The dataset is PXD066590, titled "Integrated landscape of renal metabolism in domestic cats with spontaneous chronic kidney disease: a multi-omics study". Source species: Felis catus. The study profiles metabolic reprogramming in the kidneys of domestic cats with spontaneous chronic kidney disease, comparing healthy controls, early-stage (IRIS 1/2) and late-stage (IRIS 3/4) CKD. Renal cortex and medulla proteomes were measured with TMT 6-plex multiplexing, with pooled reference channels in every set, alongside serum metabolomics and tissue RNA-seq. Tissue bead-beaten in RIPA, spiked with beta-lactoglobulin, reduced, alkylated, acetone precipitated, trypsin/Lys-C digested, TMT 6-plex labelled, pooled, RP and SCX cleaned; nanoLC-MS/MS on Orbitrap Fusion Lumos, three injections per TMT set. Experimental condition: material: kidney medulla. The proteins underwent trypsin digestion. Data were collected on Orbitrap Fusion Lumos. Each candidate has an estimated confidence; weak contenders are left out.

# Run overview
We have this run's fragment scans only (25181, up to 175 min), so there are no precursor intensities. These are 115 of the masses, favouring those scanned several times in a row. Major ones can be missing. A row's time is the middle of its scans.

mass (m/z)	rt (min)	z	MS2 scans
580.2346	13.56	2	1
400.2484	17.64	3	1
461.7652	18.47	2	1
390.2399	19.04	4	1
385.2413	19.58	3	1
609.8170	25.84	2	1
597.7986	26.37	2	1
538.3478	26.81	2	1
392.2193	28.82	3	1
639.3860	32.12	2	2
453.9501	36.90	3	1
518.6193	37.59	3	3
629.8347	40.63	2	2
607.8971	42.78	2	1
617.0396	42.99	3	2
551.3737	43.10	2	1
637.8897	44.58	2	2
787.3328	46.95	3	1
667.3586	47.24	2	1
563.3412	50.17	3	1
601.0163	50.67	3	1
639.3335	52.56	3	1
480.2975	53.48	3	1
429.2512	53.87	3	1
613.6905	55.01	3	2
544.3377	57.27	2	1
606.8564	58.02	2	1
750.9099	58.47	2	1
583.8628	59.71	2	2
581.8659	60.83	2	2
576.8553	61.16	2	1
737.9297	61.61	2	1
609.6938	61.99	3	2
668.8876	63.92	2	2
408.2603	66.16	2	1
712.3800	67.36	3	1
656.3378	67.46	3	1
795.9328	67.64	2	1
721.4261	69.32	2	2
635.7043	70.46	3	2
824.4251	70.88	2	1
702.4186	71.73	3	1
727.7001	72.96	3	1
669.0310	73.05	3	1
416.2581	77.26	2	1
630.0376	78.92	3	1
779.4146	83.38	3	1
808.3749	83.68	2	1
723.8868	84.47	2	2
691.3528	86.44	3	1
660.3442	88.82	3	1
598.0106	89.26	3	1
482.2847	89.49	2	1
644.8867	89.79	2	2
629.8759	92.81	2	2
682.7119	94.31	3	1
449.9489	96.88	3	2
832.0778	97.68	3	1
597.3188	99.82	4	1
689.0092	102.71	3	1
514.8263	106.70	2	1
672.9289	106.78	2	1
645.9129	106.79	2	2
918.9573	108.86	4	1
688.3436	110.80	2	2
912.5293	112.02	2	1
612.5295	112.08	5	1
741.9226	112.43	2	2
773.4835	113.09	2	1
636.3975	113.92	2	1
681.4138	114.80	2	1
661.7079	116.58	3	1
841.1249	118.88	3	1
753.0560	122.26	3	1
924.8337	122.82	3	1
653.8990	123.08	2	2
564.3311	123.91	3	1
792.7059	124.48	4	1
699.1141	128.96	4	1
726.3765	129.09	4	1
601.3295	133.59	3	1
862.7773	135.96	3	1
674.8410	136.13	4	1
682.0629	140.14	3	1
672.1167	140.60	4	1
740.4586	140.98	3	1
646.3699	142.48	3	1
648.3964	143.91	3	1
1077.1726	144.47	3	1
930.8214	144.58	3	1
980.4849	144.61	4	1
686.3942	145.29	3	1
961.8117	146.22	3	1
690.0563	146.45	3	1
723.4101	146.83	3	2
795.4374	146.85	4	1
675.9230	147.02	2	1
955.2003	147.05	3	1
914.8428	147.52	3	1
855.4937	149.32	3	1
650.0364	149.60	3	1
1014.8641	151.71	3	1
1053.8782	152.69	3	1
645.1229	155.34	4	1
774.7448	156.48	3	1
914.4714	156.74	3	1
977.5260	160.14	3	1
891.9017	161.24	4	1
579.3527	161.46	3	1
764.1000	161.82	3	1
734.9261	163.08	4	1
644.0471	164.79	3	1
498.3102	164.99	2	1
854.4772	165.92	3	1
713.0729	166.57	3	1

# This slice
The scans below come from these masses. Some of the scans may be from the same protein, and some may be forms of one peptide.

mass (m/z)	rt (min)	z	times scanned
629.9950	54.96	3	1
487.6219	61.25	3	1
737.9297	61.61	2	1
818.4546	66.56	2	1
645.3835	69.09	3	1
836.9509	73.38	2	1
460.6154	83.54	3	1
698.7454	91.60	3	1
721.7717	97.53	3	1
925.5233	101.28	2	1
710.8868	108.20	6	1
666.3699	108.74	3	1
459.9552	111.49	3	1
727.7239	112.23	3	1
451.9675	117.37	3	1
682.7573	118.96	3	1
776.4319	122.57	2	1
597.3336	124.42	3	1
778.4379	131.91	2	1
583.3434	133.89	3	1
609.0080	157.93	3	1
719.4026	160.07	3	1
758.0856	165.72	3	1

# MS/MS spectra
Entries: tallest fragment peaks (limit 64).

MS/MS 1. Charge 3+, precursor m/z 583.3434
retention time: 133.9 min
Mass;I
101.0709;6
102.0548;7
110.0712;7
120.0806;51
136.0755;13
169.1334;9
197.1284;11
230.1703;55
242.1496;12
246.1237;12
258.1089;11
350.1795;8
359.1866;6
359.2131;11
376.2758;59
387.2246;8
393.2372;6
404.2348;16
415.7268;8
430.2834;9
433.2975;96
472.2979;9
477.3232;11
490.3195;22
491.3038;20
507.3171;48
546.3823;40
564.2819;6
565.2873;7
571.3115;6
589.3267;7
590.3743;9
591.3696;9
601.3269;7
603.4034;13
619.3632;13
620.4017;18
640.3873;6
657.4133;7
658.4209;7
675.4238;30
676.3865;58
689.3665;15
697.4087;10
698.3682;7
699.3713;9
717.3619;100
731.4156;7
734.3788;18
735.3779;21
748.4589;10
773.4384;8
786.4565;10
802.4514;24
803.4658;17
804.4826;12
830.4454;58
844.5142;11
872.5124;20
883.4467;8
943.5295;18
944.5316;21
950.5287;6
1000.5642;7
Top hit: [+229.1629]-EIFGPVQQIMK[+229.1629]
Conf.: secure, 99%
Runners-up: n/a
Source protein: Aldehyde dehydrogenase domain-containing protein (ALDH1A1, A0ABI7Y9T4)
Peak labels: 101.0709 is imm. Q | 102.0548 is imm. E | 120.0806 is imm. F | 230.1703 is whole tag | 359.2131 is b1 | 376.2758 is y1 | 472.2979 is b2 | 507.3171 is y2 | 591.3696 is a3 | 619.3632 is b3 | 620.4017 is y3 | 676.3865 is b4 | 748.4589 is y4 | 773.4384 is b5 | 844.5142 is a6 | 872.5124 is b6 | 1000.5642 is b7

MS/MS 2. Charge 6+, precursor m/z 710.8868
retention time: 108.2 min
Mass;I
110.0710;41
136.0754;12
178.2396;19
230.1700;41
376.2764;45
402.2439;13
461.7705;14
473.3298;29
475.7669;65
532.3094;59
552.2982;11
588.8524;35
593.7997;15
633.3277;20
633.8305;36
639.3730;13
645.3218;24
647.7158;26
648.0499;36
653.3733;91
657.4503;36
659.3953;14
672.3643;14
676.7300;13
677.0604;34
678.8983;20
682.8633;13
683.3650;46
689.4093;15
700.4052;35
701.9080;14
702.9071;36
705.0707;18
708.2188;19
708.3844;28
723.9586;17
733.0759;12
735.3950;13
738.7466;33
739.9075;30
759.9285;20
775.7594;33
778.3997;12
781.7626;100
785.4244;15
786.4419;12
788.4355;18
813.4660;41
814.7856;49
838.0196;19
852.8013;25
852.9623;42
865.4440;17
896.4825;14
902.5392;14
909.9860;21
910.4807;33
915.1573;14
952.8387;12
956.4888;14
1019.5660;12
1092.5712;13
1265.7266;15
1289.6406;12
Top hit: [+229.1629]-AGVLAGDHLIEVNGENVEDASHEEVVAK[+229.1629]VK[+229.1629]SSGGR
Conf.: secure, 99%
Runners-up: n/a
Source protein: PDZ domain-containing protein (PDZK1, A0ABI7ZKX1)
Peak labels: 110.0710 is imm. H | 230.1700 is whole tag | 475.7669 is b8++ | 532.3094 is b9++ | 588.8524 is b10++ | 647.7158 is y14+++ | 648.0499 is y14+++ isotope | 653.3733 is b11++ | 676.7300 is y15+++ | 700.4052 is y16+++ | 702.9071 is b12++ | 723.9586 is y10++ | 738.7466 is y17+++ | 759.9285 is b13++ | 781.7626 is y18+++ | 788.4355 is b14++ | 813.4660 is b7 | 814.7856 is y19+++ | 838.0196 is y12++ | 852.8013 is y20+++ | 852.9623 is b15++ | 902.5392 is y13++ | 909.9860 is b16++ | 910.4807 is b16++ isotope | 952.8387 is y23+++

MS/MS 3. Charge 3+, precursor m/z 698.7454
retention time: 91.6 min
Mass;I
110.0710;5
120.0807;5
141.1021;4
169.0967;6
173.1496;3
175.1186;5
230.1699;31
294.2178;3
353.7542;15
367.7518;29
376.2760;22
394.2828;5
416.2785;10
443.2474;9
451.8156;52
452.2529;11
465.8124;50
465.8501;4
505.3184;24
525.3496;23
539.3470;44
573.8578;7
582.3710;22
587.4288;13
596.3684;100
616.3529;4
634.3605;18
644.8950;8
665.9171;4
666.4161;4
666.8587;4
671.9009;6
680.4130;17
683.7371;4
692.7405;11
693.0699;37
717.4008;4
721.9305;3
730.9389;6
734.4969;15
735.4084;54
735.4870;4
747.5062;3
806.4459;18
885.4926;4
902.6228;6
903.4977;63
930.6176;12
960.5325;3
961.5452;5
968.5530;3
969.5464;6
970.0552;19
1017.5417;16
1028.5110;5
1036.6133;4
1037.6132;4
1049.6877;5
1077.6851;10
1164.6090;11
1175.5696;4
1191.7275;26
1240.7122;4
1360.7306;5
Top hit: [+229.1629]-K[+229.1629]FPVFNPATEEK[+229.1629]
Conf.: secure, 99%
Runners-up: n/a
Source protein: Aldehyde dehydrogenase domain-containing protein (ALDH1A1, A0ABI7Y9T4)
Peak labels: 120.0807 is imm. F | 141.1021 is int PA-CO | 169.0967 is int PA | 230.1699 is whole tag | 294.2178 is b1++ | 367.7518 is b2++ | 376.2760 is y1 | 416.2785 is b3++ | 443.2474 is y6-H2O++ | 452.2529 is y6++ | 465.8124 is b4++ | 505.3184 is y2 | 539.3470 is b5++ | 587.4288 is b1 | 596.3684 is b6++ | 616.3529 is y3-H2O | 634.3605 is y3 | 644.8950 is b7++ | 671.9009 is b8-NH3++ | 680.4130 is b8++ | 692.7405 is parent-H2O+++ | 693.0699 is parent-NH3+++ | 717.4008 is y4-H2O | 721.9305 is b9-H2O++ | 730.9389 is b9++ | 734.4969 is b2 | 735.4084 is y4 | 806.4459 is y5 | 885.4926 is y6-H2O | 902.6228 is a4 | 903.4977 is y6 | 930.6176 is b4 | 1017.5417 is y7 | 1049.6877 is a5 | 1077.6851 is b5 | 1164.6090 is y8 | 1191.7275 is b6 | 1360.7306 is y10

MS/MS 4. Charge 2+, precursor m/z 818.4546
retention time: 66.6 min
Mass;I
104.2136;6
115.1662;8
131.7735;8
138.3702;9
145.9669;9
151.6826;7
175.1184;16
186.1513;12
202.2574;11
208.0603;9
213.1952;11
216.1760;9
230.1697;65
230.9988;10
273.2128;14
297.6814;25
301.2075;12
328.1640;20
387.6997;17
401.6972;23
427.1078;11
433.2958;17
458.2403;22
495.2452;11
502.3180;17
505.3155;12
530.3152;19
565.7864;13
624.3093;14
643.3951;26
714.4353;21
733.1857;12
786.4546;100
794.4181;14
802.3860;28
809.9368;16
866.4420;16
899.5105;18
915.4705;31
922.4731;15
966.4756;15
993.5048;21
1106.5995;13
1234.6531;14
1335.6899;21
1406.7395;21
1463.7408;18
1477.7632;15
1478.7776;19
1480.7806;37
Top hit: [+229.1629]-ATQLAQGLGYTGAR
Conf.: secure, 99%
Runners-up: n/a
Source protein: Rhodanese domain-containing protein (TSTD1, A0ABI7YFH6)
Peak labels: 175.1184 is y1 | 230.1697 is whole tag | 273.2128 is a1 | 301.2075 is b1 | 502.3180 is a3 | 530.3152 is b3 | 624.3093 is y6 | 643.3951 is b4 | 714.4353 is b5 | 794.4181 is y8 | 809.9368 is parent-NH3++ | 899.5105 is b7 | 922.4731 is y9 | 993.5048 is y10 | 1106.5995 is y11 | 1234.6531 is y12 | 1335.6899 is y13

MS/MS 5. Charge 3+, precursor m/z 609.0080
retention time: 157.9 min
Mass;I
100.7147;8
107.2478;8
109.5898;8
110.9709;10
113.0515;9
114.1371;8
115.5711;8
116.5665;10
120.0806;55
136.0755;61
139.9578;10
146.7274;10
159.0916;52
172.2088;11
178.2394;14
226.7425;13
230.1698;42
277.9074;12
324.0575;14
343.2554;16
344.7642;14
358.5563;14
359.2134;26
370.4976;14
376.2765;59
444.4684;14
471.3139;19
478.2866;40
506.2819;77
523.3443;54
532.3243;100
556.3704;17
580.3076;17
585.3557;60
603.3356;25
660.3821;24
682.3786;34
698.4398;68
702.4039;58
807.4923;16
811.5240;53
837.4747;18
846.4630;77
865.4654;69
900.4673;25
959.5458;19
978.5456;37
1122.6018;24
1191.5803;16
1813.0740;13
Top hit: [+229.1629]-EFPVYLWQPFLR via the M+1 peak
Conf.: secure, 99%
Runners-up: n/a
Source protein: Niban 1/2/3 domain-containing protein (NIBAN1, A0ABI7WMA9)
Peak labels: 120.0806 is imm. F | 136.0755 is imm. Y | 159.0916 is imm. W | 230.1698 is whole tag | 359.2134 is b1 | 478.2866 is a2 | 506.2819 is b2 | 532.3243 is y4 | 603.3356 is b3 | 660.3821 is y5 | 702.4039 is b4 | 837.4747 is a5 | 846.4630 is y6 | 865.4654 is b5 | 959.5458 is y7 | 978.5456 is b6 | 1122.6018 is y8

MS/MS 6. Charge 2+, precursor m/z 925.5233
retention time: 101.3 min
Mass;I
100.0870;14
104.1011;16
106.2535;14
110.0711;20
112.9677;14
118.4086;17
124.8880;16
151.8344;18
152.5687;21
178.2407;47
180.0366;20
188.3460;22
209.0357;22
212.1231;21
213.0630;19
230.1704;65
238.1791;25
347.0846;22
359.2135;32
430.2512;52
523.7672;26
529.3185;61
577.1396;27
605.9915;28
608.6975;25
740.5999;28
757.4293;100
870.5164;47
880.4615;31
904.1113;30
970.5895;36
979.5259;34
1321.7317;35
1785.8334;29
Top hit: [+229.1629]-EAVLDIVPTEIHQR via the M+1 peak
Conf.: probable, 90%
Runners-up: n/a
Source protein: Fructose-1,6-bisphosphatase 1 (FBP1, A0ABI7WF20)
Peak labels: 110.0711 is imm. H | 230.1704 is whole tag | 359.2135 is b1 | 430.2512 is b2 | 529.3185 is b3 | 757.4293 is b5 | 870.5164 is b6 | 880.4615 is y7 | 979.5259 is y8

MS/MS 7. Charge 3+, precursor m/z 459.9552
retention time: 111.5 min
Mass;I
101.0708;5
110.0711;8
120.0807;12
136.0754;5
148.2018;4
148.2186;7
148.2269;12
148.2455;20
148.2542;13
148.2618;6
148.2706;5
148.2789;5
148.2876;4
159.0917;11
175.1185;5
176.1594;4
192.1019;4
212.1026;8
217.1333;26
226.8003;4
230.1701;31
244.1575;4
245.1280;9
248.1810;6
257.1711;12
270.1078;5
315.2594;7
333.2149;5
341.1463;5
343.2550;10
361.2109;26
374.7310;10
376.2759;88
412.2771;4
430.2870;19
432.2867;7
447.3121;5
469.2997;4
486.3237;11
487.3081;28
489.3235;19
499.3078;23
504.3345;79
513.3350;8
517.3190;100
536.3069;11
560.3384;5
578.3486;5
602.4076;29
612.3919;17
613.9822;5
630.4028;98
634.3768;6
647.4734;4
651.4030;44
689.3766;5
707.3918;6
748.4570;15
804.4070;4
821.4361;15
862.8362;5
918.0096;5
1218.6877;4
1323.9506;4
Top hit: [+229.1629]-LSSLPFQK[+229.1629]
Conf.: secure, 99%
Runners-up: n/a
Source protein: NTF2-related export protein (NUTF2, A0ABI7W8F0)
Peak labels: 101.0708 is imm. Q | 120.0807 is imm. F | 217.1333 is int PF-CO | 230.1701 is whole tag | 244.1575 is y2-NH3++ | 245.1280 is int PF | 315.2594 is a1 | 343.2550 is b1 | 374.7310 is y4++ | 376.2759 is y1 | 412.2771 is b2-H2O | 430.2870 is b2 | 486.3237 is y2-H2O | 487.3081 is y2-NH3 | 489.3235 is a3 | 499.3078 is b3-H2O | 504.3345 is y2 | 517.3190 is b3 | 602.4076 is a4 | 612.3919 is b4-H2O | 630.4028 is b4 | 634.3768 is y3-NH3 | 651.4030 is y3 | 748.4570 is y4

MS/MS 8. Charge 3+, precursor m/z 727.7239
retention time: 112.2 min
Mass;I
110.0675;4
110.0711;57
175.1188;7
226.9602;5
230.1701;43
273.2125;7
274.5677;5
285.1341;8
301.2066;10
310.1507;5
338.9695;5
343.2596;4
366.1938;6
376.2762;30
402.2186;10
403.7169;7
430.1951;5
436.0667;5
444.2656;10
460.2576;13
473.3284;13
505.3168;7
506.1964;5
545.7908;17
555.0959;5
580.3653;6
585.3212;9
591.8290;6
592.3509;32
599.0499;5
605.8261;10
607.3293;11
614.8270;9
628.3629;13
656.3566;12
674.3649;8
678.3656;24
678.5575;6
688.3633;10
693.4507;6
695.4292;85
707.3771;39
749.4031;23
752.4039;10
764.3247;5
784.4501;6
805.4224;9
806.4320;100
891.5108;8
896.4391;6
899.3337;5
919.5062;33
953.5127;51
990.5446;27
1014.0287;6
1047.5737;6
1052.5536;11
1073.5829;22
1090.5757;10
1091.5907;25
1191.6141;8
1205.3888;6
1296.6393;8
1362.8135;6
Top hit: [+229.1629]-DVYAAGIATHFVDSEK[+229.1629]
Conf.: secure, 99%
Runners-up: n/a
Source protein: 3-hydroxyisobutyryl-CoA hydrolase (HIBCH, A0ABI7ZCK7)
Peak labels: 110.0711 is imm. H | 230.1701 is whole tag | 285.1341 is int HF | 310.1507 is int ATH | 376.2762 is y1 | 444.2656 is b2 | 505.3168 is y2 | 545.7908 is y7++ | 592.3509 is y3 | 605.8261 is b10-H2O++ | 607.3293 is b3 | 614.8270 is b10++ | 678.3656 is b4 | 688.3633 is b11++ | 707.3771 is y4 | 749.4031 is b5 | 752.4039 is y12++ | 806.4320 is b6 | 891.5108 is a7 | 919.5062 is b7 | 953.5127 is y6 | 990.5446 is b8 | 1073.5829 is b9-H2O | 1090.5757 is y7 | 1091.5907 is b9 | 1191.6141 is y8

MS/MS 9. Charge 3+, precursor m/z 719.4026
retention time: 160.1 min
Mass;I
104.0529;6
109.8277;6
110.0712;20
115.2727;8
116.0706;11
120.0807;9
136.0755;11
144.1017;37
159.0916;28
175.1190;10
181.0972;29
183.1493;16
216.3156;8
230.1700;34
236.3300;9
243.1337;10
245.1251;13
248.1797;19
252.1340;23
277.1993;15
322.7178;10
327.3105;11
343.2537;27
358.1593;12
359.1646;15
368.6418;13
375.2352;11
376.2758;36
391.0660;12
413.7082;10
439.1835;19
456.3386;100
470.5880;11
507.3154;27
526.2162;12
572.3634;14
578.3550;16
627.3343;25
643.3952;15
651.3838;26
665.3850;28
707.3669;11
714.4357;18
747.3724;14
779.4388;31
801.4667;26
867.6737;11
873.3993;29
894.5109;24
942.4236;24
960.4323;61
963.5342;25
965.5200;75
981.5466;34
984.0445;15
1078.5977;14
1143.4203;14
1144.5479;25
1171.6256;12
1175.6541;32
Top hit: [+229.1629]-LLPPEDSPLWQYLLSR
Conf.: secure, 99%
Runners-up: n/a
Source protein: Catechol-O-methyltransferase domain containing 1 (COMTD1, A0ABI7ZHH1)
Peak labels: 136.0755 is imm. Y | 159.0916 is imm. W | 175.1190 is y1 | 230.1700 is whole tag | 245.1251 is y2-NH3 | 343.2537 is b1 | 375.2352 is y3 | 439.1835 is int PPED | 456.3386 is b2 | 526.2162 is int PPEDS | 651.3838 is y5 | 779.4388 is y6 | 894.5109 is b6 | 963.5342 is b7-H2O | 965.5200 is y7 | 981.5466 is b7 | 1078.5977 is b8 | 1175.6541 is y9

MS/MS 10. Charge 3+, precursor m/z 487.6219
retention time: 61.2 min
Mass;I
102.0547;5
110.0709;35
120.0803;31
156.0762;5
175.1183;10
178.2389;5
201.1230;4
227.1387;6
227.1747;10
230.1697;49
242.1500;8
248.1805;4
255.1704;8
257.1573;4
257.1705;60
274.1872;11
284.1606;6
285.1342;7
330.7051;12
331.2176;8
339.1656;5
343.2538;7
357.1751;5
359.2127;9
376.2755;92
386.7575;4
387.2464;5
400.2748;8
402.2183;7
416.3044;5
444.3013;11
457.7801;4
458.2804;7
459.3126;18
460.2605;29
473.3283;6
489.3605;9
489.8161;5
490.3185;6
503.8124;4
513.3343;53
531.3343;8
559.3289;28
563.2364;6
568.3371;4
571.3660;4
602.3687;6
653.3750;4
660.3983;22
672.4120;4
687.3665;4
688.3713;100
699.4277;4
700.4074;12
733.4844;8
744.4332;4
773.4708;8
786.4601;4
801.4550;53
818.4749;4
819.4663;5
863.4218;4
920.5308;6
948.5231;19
Top hit: [+229.1629]-TEVELFHK[+229.1629]
Conf.: secure, 99%
Runners-up: n/a
Source protein: Vacuolar protein sorting 13 homolog A (VPS13A, A0ABI7YWS2)
Peak labels: 102.0547 is imm. E | 110.0709 is imm. H | 120.0803 is imm. F | 230.1697 is whole tag | 257.1705 is y2++ | 285.1342 is int FH | 330.7051 is y3++ | 331.2176 is b1 | 376.2755 is y1 | 387.2464 is y4++ | 460.2605 is b2 | 513.3343 is y2 | 531.3343 is a3 | 559.3289 is b3 | 660.3983 is y3 | 688.3713 is b4 | 801.4550 is b5 | 920.5308 is a6 | 948.5231 is b6

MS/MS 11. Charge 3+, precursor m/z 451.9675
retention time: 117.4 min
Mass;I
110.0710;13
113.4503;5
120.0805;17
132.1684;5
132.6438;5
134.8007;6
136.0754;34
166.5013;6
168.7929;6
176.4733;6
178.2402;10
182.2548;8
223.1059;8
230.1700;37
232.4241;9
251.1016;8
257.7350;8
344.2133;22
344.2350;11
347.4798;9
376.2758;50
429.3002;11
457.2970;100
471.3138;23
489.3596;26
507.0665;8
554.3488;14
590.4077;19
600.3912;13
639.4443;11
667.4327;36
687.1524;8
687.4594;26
Top hit: [+229.1629]-NIPIPTLK[+229.1629]
Conf.: probable, 95%
Runners-up: n/a
Source protein: Tropomodulin 3 (TMOD3, A0ABI7ZNA3)
Peak labels: 230.1700 is whole tag | 344.2133 is b1 | 344.2350 is y4++ | 376.2758 is y1 | 429.3002 is a2 | 457.2970 is b2 | 489.3596 is y2 | 554.3488 is b3 | 590.4077 is y3 | 667.4327 is b4 | 687.4594 is y4

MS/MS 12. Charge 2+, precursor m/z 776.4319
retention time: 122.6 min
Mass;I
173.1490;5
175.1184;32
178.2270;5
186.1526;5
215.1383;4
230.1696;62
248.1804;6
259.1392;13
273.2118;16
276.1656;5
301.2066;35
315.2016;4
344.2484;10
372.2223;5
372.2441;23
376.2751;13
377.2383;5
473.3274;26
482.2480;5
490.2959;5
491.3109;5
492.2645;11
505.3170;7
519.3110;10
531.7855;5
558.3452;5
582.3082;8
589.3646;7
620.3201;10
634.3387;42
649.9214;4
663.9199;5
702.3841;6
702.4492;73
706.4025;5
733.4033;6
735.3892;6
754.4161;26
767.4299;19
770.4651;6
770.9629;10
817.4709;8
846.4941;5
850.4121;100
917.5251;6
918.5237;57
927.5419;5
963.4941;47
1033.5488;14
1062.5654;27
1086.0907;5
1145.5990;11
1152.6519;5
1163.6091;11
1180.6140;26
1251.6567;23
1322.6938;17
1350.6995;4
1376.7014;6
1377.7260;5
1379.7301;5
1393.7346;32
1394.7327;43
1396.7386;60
Top hit: [+229.1629]-AAFDTDIVTLTR
Conf.: secure, 99%
Runners-up: n/a
Source protein: Fructose-1,6-bisphosphatase 1 (FBP1, A0ABI7WF20)
Peak labels: 175.1184 is y1 | 215.1383 is int TL | 230.1696 is whole tag | 259.1392 is y2-NH3 | 273.2118 is a1 | 276.1656 is y2 | 301.2066 is b1 | 344.2484 is a2 | 372.2223 is y3-NH3 | 372.2441 is b2 | 490.2959 is y4 | 491.3109 is a3 | 519.3110 is b3 | 589.3646 is y5 | 634.3387 is b4 | 702.4492 is y6 | 735.3892 is b5 | 767.4299 is parent-H2O++ | 817.4709 is y7 | 850.4121 is b6 | 918.5237 is y8 | 963.4941 is b7 | 1033.5488 is y9 | 1062.5654 is b8 | 1145.5990 is b9-H2O | 1163.6091 is b9 | 1180.6140 is y10 | 1251.6567 is y11
Likely also present: [+229.1629]-FDQLLAEEK[+229.1629]/2 at m/z 775.94, with 376.2751 is y1 | 492.2645 is b2 | 505.3170 is y2 | 620.3201 is b3 | 733.4033 is b4 | 846.4941 is b5 | 917.5251 is b6

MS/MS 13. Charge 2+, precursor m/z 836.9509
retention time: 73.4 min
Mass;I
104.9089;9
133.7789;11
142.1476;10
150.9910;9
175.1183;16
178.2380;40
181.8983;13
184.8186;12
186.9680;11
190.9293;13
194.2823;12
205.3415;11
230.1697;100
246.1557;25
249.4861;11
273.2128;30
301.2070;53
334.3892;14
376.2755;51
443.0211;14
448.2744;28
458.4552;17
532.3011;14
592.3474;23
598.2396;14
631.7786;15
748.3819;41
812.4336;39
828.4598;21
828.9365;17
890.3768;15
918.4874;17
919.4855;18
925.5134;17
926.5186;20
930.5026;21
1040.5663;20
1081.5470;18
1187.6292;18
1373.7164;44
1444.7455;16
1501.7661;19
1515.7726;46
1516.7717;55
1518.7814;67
Top hit: [+229.1629]-AFGENIGYSEK[+229.1629]
Conf.: secure, 99%
Runners-up: n/a
Source protein: Sodium/potassium-transporting ATPase subunit beta (ATP1B1, A0ABI7W9M3)
Peak labels: 230.1697 is whole tag | 273.2128 is a1 | 301.2070 is b1 | 376.2755 is y1 | 448.2744 is b2 | 592.3474 is y3 | 748.3819 is b5 | 812.4336 is y5 | 918.4874 is b7 | 919.4855 is b7 isotope | 925.5134 is y6 | 1081.5470 is b8

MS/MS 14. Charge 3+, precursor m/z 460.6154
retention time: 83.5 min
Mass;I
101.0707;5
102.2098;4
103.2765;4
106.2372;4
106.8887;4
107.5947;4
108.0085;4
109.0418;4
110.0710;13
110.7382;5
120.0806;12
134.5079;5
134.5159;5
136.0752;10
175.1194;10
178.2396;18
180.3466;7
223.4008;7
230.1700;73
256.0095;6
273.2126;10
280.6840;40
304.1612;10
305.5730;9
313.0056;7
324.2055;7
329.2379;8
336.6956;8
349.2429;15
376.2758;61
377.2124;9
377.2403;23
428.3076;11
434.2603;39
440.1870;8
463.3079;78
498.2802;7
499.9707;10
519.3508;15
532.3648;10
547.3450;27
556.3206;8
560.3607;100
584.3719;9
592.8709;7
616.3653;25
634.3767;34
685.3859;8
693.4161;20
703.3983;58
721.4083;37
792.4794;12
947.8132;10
Top hit: [+229.1629]-FGISSVPSK[+229.1629]
Conf.: secure, 99%
Runners-up: n/a
Source protein: SAP domain-containing protein (SARNP, A0ABI7ZEJ0)
Peak labels: 120.0806 is imm. F | 230.1700 is whole tag | 280.6840 is y3++ | 349.2429 is a1 | 376.2758 is y1 | 377.2403 is b1 | 434.2603 is b2 | 463.3079 is y2 | 519.3508 is a3 | 547.3450 is b3 | 560.3607 is y3 | 616.3653 is b4-H2O | 634.3767 is b4 | 693.4161 is a5 | 703.3983 is b5-H2O | 721.4083 is b5

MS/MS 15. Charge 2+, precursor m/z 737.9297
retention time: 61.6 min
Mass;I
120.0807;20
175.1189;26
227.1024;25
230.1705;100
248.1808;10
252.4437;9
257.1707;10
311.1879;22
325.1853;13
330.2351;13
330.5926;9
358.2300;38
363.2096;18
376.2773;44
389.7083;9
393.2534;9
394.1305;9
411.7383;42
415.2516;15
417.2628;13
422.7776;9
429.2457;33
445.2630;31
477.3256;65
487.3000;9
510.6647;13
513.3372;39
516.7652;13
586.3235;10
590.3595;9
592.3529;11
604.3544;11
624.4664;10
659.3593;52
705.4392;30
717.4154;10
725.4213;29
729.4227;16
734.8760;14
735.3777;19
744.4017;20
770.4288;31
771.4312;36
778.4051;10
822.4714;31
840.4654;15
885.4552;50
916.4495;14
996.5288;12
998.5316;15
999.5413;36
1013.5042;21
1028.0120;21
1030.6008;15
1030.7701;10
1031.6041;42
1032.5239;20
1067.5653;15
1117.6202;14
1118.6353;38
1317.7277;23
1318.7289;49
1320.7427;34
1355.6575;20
Top hit: [+229.1629]-QSPIDIDTK[+229.1629]
Conf.: secure, 99%
Runners-up: n/a
Source protein: Carbonic anhydrase (CA2, A0ABI7XXV4)
Peak labels: 230.1705 is whole tag | 330.2351 is a1 | 358.2300 is b1 | 376.2773 is y1 | 417.2628 is a2 | 445.2630 is b2 | 477.3256 is y2 | 592.3529 is y3 | 705.4392 is y4 | 729.4227 is parent-NH3++ | 770.4288 is b5 | 998.5316 is b7 | 1030.6008 is y7

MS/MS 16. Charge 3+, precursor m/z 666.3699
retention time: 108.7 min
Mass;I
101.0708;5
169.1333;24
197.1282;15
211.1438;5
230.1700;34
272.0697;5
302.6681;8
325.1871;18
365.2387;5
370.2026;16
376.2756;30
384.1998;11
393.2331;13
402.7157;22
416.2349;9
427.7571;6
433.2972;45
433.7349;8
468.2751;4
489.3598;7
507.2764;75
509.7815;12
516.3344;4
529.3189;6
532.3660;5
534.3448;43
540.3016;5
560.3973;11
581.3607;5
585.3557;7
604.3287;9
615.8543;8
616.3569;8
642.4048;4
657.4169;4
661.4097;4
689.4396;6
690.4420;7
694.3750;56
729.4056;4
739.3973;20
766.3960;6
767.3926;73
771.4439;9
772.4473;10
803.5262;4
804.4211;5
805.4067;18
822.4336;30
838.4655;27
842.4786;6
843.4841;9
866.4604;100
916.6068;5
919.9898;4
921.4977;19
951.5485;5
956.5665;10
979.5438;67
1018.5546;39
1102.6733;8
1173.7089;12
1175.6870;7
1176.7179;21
Top hit: [+229.1629]-YNPYVLPVQC[+57.0215]TGK[+229.1629]
Conf.: secure, 99%
Runners-up: n/a
Source protein: Sodium/potassium-transporting ATPase subunit beta (ATP1B1, A0ABI7W9M3)
Peak labels: 101.0708 is imm. Q | 169.1333 is int PV-CO | 197.1282 is int PV | 211.1438 is int LP | 230.1700 is whole tag | 325.1871 is int PVQ | 365.2387 is a1 | 376.2756 is y1 | 393.2331 is b1 | 402.7157 is y5-H2O++ | 433.2972 is y2 | 507.2764 is b2 | 509.7815 is y7++ | 516.3344 is y3-H2O | 534.3448 is y3 | 604.3287 is b3 | 615.8543 is y9++ | 616.3569 is y9++ isotope | 694.3750 is y4 | 739.3973 is a4 | 767.3926 is b4 | 804.4211 is y5-H2O | 805.4067 is y5-NH3 | 822.4336 is y5 | 838.4655 is a5 | 866.4604 is b5 | 921.4977 is y6 | 951.5485 is a6 | 979.5438 is b6 | 1018.5546 is y7

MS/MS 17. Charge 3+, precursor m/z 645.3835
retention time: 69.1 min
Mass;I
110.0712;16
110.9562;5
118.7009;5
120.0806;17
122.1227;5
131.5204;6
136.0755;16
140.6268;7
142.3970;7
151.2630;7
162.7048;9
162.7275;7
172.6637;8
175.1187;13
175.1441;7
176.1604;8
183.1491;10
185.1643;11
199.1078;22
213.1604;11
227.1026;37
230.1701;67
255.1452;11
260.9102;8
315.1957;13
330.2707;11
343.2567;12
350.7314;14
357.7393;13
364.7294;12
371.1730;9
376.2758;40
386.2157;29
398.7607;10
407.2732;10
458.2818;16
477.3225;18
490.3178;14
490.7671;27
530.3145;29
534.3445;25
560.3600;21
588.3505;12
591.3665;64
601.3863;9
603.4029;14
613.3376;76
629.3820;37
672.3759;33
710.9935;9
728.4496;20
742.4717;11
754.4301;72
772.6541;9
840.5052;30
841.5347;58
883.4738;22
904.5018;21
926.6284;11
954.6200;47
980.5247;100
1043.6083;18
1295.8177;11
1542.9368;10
Top hit: VGDK[+229.1629]VLLPEYGGTK[+229.1629]
Conf.: secure, 99%
Runners-up: n/a
Source protein: 10 kDa heat shock protein, mitochondrial (A0ABI7YC17)
Peak labels: 136.0755 is imm. Y | 185.1643 is int VL-CO | 199.1078 is int PE-CO | 213.1604 is int VL | 227.1026 is int PE | 230.1701 is whole tag | 315.1957 is b4++ | 364.7294 is b5++ | 376.2758 is y1 | 477.3225 is y2 | 490.7671 is y7++ | 530.3145 is int GDK[+229.1629] | 534.3445 is y3 | 591.3665 is y4 | 601.3863 is a4 | 629.3820 is b4 | 728.4496 is b5 | 754.4301 is y5 | 841.5347 is b6 | 883.4738 is y6 | 926.6284 is a7 | 954.6200 is b7 | 980.5247 is y7

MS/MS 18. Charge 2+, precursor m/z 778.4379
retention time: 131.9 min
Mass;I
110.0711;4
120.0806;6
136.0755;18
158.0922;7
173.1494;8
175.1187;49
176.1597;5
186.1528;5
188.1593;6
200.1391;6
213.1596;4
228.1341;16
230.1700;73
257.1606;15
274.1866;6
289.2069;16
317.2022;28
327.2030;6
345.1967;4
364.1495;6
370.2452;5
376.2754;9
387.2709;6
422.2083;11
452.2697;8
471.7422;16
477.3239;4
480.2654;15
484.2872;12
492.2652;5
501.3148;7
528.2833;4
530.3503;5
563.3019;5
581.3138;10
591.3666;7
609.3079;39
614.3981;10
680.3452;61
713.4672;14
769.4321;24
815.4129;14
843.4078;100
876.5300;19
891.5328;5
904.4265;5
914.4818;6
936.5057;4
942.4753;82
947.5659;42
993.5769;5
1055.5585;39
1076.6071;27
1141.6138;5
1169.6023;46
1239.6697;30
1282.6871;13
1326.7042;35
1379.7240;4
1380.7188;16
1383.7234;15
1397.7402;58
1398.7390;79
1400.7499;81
Top hit: [+229.1629]-SYEAYVLNIVR
Conf.: secure, 99%
Runners-up: n/a
Source protein: Sodium/potassium-transporting ATPase subunit beta (ATP1B1, A0ABI7W9M3)
Peak labels: 136.0755 is imm. Y | 158.0922 is y1-NH3 | 175.1187 is y1 | 200.1391 is int LN-CO | 213.1596 is int VL | 228.1341 is int LN | 230.1700 is whole tag | 257.1606 is y2-NH3 | 274.1866 is y2 | 289.2069 is a1 | 317.2022 is b1 | 327.2030 is int VLN | 364.1495 is int YEA | 370.2452 is y3-NH3 | 387.2709 is y3 | 452.2697 is a2 | 480.2654 is b2 | 484.2872 is y4-NH3 | 501.3148 is y4 | 581.3138 is a3 | 609.3079 is b3 | 614.3981 is y5 | 680.3452 is b4 | 713.4672 is y6 | 769.4321 is parent-H2O++ | 815.4129 is a5 | 843.4078 is b5 | 876.5300 is y7 | 914.4818 is a6 | 942.4753 is b6 | 947.5659 is y8 | 1055.5585 is b7 | 1076.6071 is y9 | 1141.6138 is a8 | 1169.6023 is b8 | 1239.6697 is y10 | 1282.6871 is b9

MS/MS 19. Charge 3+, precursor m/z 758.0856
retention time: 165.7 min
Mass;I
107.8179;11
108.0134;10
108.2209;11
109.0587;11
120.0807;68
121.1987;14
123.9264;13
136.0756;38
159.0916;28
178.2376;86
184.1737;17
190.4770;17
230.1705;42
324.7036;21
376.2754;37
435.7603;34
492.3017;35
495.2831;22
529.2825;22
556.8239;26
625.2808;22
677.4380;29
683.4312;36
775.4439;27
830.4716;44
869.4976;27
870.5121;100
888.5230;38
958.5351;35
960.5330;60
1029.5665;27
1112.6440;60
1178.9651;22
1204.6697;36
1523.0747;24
Top hit: [+229.1629]-LSTPELLEMAQALEQTLR
Conf.: probable, 90%
Runners-up: n/a
Source protein: eEF1A lysine and N-terminal methyltransferase (METTL13, A0ABI7WD56)
Peak labels: 230.1705 is whole tag | 830.4716 is y7 | 870.5121 is b6 | 958.5351 is y8 | 1029.5665 is y9 | 1112.6440 is b8

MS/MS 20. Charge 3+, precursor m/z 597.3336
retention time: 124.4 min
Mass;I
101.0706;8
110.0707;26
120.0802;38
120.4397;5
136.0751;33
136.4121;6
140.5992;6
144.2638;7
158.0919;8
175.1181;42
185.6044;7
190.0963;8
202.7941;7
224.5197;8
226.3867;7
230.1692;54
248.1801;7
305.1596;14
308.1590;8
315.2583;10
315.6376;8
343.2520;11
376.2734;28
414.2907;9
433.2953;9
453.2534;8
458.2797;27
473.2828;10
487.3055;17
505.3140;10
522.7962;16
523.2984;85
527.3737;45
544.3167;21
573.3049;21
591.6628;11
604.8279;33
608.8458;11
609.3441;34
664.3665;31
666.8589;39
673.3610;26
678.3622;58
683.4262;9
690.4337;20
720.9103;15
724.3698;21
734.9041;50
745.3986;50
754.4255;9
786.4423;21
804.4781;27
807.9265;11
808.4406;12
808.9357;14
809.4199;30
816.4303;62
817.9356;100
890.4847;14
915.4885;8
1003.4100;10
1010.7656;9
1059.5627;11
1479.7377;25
Top hit: [+229.1629]-LDDK[+229.1629]DYFLFR
Conf.: secure, 99%
Runners-up: n/a
Source protein: 10 kDa heat shock protein, mitochondrial (A0ABI7YC17)
Peak labels: 120.0802 is imm. F | 136.0751 is imm. Y | 158.0919 is y1-NH3 | 175.1181 is y1 | 230.1692 is whole tag | 305.1596 is y2-NH3 | 315.2583 is a1 | 343.2520 is b1 | 458.2797 is b2 | 523.2984 is b5++ | 573.3049 is b3 | 604.8279 is b6++ | 609.3441 is y7++ | 666.8589 is y8++ | 678.3622 is b7++ | 724.3698 is y9++ | 734.9041 is b8++ | 745.3986 is y5 | 808.4406 is b9++ | 808.9357 is b9++ isotope

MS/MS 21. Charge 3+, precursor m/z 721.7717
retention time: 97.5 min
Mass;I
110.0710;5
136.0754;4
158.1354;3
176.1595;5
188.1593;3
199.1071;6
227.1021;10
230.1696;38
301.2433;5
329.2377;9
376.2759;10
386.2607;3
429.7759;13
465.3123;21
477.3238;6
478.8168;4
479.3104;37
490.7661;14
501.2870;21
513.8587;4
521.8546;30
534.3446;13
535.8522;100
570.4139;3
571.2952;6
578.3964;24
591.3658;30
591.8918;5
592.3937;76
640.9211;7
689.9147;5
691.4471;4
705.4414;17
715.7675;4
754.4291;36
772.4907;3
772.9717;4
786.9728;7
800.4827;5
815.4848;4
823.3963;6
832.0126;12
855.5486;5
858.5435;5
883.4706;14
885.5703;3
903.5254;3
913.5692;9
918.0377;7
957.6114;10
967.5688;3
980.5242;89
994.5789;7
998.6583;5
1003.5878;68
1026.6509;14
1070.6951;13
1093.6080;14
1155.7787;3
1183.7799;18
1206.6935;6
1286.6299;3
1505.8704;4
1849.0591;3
Relative to scan 17, the neutral mass is about 229.16 Da heavier. Recurring here: scan 17's y1, y2, y3, y4, y5, y6, y7 and y7++. Moved by the same mass, divided by the ion's charge: scan 17's b4 to 858.5435, b4++ to 429.7759, b5 to 957.6114, b5++ to 479.3104, b6 to 1070.6951.
Top hit: [+229.1629]-VGDK[+229.1629]VLLPEYGGTK[+229.1629]
Conf.: secure, 99%
Runners-up: n/a
Source protein: 10 kDa heat shock protein, mitochondrial (A0ABI7YC17)
Peak labels: 136.0754 is imm. Y | 199.1071 is int PE-CO | 227.1021 is int PE | 230.1696 is whole tag | 301.2433 is a1 | 329.2377 is b1 | 376.2759 is y1 | 386.2607 is b2 | 429.7759 is b4++ | 477.3238 is y2 | 479.3104 is b5++ | 490.7661 is y7++ | 501.2870 is b3 | 534.3446 is y3 | 535.8522 is b6++ | 570.4139 is int K[+229.1629]VL | 591.3658 is y4 | 592.3937 is b7++ | 640.9211 is b8++ | 705.4414 is b9++ | 715.7675 is parent-H2O+++ | 754.4291 is y5 | 786.9728 is b10++ | 815.4848 is b11++ | 832.0126 is y11++ | 858.5435 is b4 | 883.4706 is y6 | 918.0377 is y13++ | 957.6114 is b5 | 980.5242 is y7 | 1070.6951 is b6 | 1093.6080 is y8 | 1155.7787 is a7 | 1183.7799 is b7 | 1206.6935 is y9

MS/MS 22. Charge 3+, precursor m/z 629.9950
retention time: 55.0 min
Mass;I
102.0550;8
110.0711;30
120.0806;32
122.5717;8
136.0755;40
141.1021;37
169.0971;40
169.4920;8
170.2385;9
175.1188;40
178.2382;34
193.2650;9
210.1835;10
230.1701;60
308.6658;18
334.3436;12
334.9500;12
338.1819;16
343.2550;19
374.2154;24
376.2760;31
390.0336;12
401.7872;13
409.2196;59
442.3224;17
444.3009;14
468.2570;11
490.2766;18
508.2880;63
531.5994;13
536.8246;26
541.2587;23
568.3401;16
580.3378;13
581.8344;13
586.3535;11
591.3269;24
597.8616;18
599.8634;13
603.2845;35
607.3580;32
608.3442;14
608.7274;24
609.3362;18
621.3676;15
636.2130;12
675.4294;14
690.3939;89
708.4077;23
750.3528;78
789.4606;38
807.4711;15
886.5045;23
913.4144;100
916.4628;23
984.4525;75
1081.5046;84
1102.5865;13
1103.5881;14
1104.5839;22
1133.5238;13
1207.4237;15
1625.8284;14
Top hit: none found

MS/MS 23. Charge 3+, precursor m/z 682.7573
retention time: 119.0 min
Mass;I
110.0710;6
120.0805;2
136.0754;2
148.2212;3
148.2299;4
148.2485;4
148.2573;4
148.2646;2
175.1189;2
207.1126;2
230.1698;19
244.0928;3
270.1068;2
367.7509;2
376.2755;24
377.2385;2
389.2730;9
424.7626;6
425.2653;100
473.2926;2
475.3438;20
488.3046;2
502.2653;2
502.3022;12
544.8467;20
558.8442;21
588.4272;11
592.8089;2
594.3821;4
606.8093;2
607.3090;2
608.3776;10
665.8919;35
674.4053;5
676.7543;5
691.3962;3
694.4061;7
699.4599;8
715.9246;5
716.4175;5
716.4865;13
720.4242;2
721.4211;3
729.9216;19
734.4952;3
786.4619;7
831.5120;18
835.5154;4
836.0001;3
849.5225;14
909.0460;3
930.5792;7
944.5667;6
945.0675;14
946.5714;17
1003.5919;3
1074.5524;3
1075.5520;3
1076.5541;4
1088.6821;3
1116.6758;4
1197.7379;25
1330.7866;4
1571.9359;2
Top hit: [+229.1629]-FK[+229.1629]DPGLVDQLVK[+229.1629]
Conf.: secure, 99%
Runners-up: n/a
Source protein: serine--tRNA ligase (SARS1, A0ABI7ZLF4)
Peak labels: 120.0805 is imm. F | 230.1698 is whole tag | 244.0928 is int DQ | 270.1068 is int DPG | 367.7509 is b2++ | 376.2755 is y1 | 377.2385 is b1 | 425.2653 is b3++ | 473.2926 is int K[+229.1629]D | 475.3438 is y2 | 502.3022 is b5++ | 558.8442 is b6++ | 588.4272 is y3 | 608.3776 is b7++ | 665.8919 is b8++ | 676.7543 is parent-H2O+++ | 699.4599 is y4-NH3 | 716.4865 is y4 | 729.9216 is b9++ | 734.4952 is b2 | 786.4619 is b10++ | 831.5120 is y5 | 835.5154 is y11++ | 836.0001 is b11++ | 849.5225 is b3 | 930.5792 is y6 | 946.5714 is b4 | 1003.5919 is b5 | 1088.6821 is a6 | 1116.6758 is b6 | 1197.7379 is y9 | 1330.7866 is b8

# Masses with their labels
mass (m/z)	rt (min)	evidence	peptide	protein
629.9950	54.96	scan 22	unknown	-
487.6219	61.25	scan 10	[+229.1629]-TEVELFHK[+229.1629]	VPS13A
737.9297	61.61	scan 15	[+229.1629]-QSPIDIDTK[+229.1629]	CA2
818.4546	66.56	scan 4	[+229.1629]-ATQLAQGLGYTGAR	TSTD1
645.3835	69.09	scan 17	VGDK[+229.1629]VLLPEYGGTK[+229.1629]	10 kDa heat shock protein, mitochondrial (A0ABI7YC17)
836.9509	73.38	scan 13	[+229.1629]-AFGENIGYSEK[+229.1629]	ATP1B1
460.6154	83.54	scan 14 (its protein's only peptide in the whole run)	[+229.1629]-FGISSVPSK[+229.1629]	SARNP (rests on one peptide)
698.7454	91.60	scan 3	[+229.1629]-K[+229.1629]FPVFNPATEEK[+229.1629]	ALDH1A1
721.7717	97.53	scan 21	[+229.1629]-VGDK[+229.1629]VLLPEYGGTK[+229.1629]	10 kDa heat shock protein, mitochondrial (A0ABI7YC17)
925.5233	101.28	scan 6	[+229.1629]-EAVLDIVPTEIHQR via the M+1 peak	FBP1
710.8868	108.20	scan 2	[+229.1629]-AGVLAGDHLIEVNGENVEDASHEEVVAK[+229.1629]VK[+229.1629]SSGGR	PDZK1
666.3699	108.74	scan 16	[+229.1629]-YNPYVLPVQC[+57.0215]TGK[+229.1629]	ATP1B1
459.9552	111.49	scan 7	[+229.1629]-LSSLPFQK[+229.1629]	NUTF2
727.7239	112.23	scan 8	[+229.1629]-DVYAAGIATHFVDSEK[+229.1629]	HIBCH
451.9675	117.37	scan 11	[+229.1629]-NIPIPTLK[+229.1629]	TMOD3
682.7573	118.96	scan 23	[+229.1629]-FK[+229.1629]DPGLVDQLVK[+229.1629]	SARS1
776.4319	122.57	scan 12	[+229.1629]-AAFDTDIVTLTR	FBP1
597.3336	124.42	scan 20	[+229.1629]-LDDK[+229.1629]DYFLFR	10 kDa heat shock protein, mitochondrial (A0ABI7YC17)
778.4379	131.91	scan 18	[+229.1629]-SYEAYVLNIVR	ATP1B1
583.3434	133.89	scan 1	[+229.1629]-EIFGPVQQIMK[+229.1629]	ALDH1A1
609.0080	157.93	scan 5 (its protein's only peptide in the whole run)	[+229.1629]-EFPVYLWQPFLR via the M+1 peak	NIBAN1 (rests on one peptide)
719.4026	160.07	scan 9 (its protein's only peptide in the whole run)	[+229.1629]-LLPPEDSPLWQYLLSR	COMTD1 (rests on one peptide)
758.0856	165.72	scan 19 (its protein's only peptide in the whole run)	[+229.1629]-LSTPELLEMAQALEQTLR	METTL13 (rests on one peptide)

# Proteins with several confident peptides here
- Scans 1 and 3: 2 peptides of Aldehyde dehydrogenase domain-containing protein (ALDH1A1, A0ABI7Y9T4). These scans cover residues 37-48 and 400-410 of its 501 residues.
- Scans 6 and 12: 2 peptides of Fructose-1,6-bisphosphatase 1 (FBP1, A0ABI7WF20). These scans cover residues 5-16 and 301-314 of its 338 residues.
- Scans 13, 16 and 18: 3 peptides of Sodium/potassium-transporting ATPase subunit beta (ATP1B1, A0ABI7W9M3). These scans cover residues 97-107, 204-216 and 278-288 of its 303 residues.
- Scans 17, 20 and 21: 2 peptides of 10 kDa heat shock protein, mitochondrial (A0ABI7YC17). These scans cover residues 198-211 and 214-223 of its 233 residues.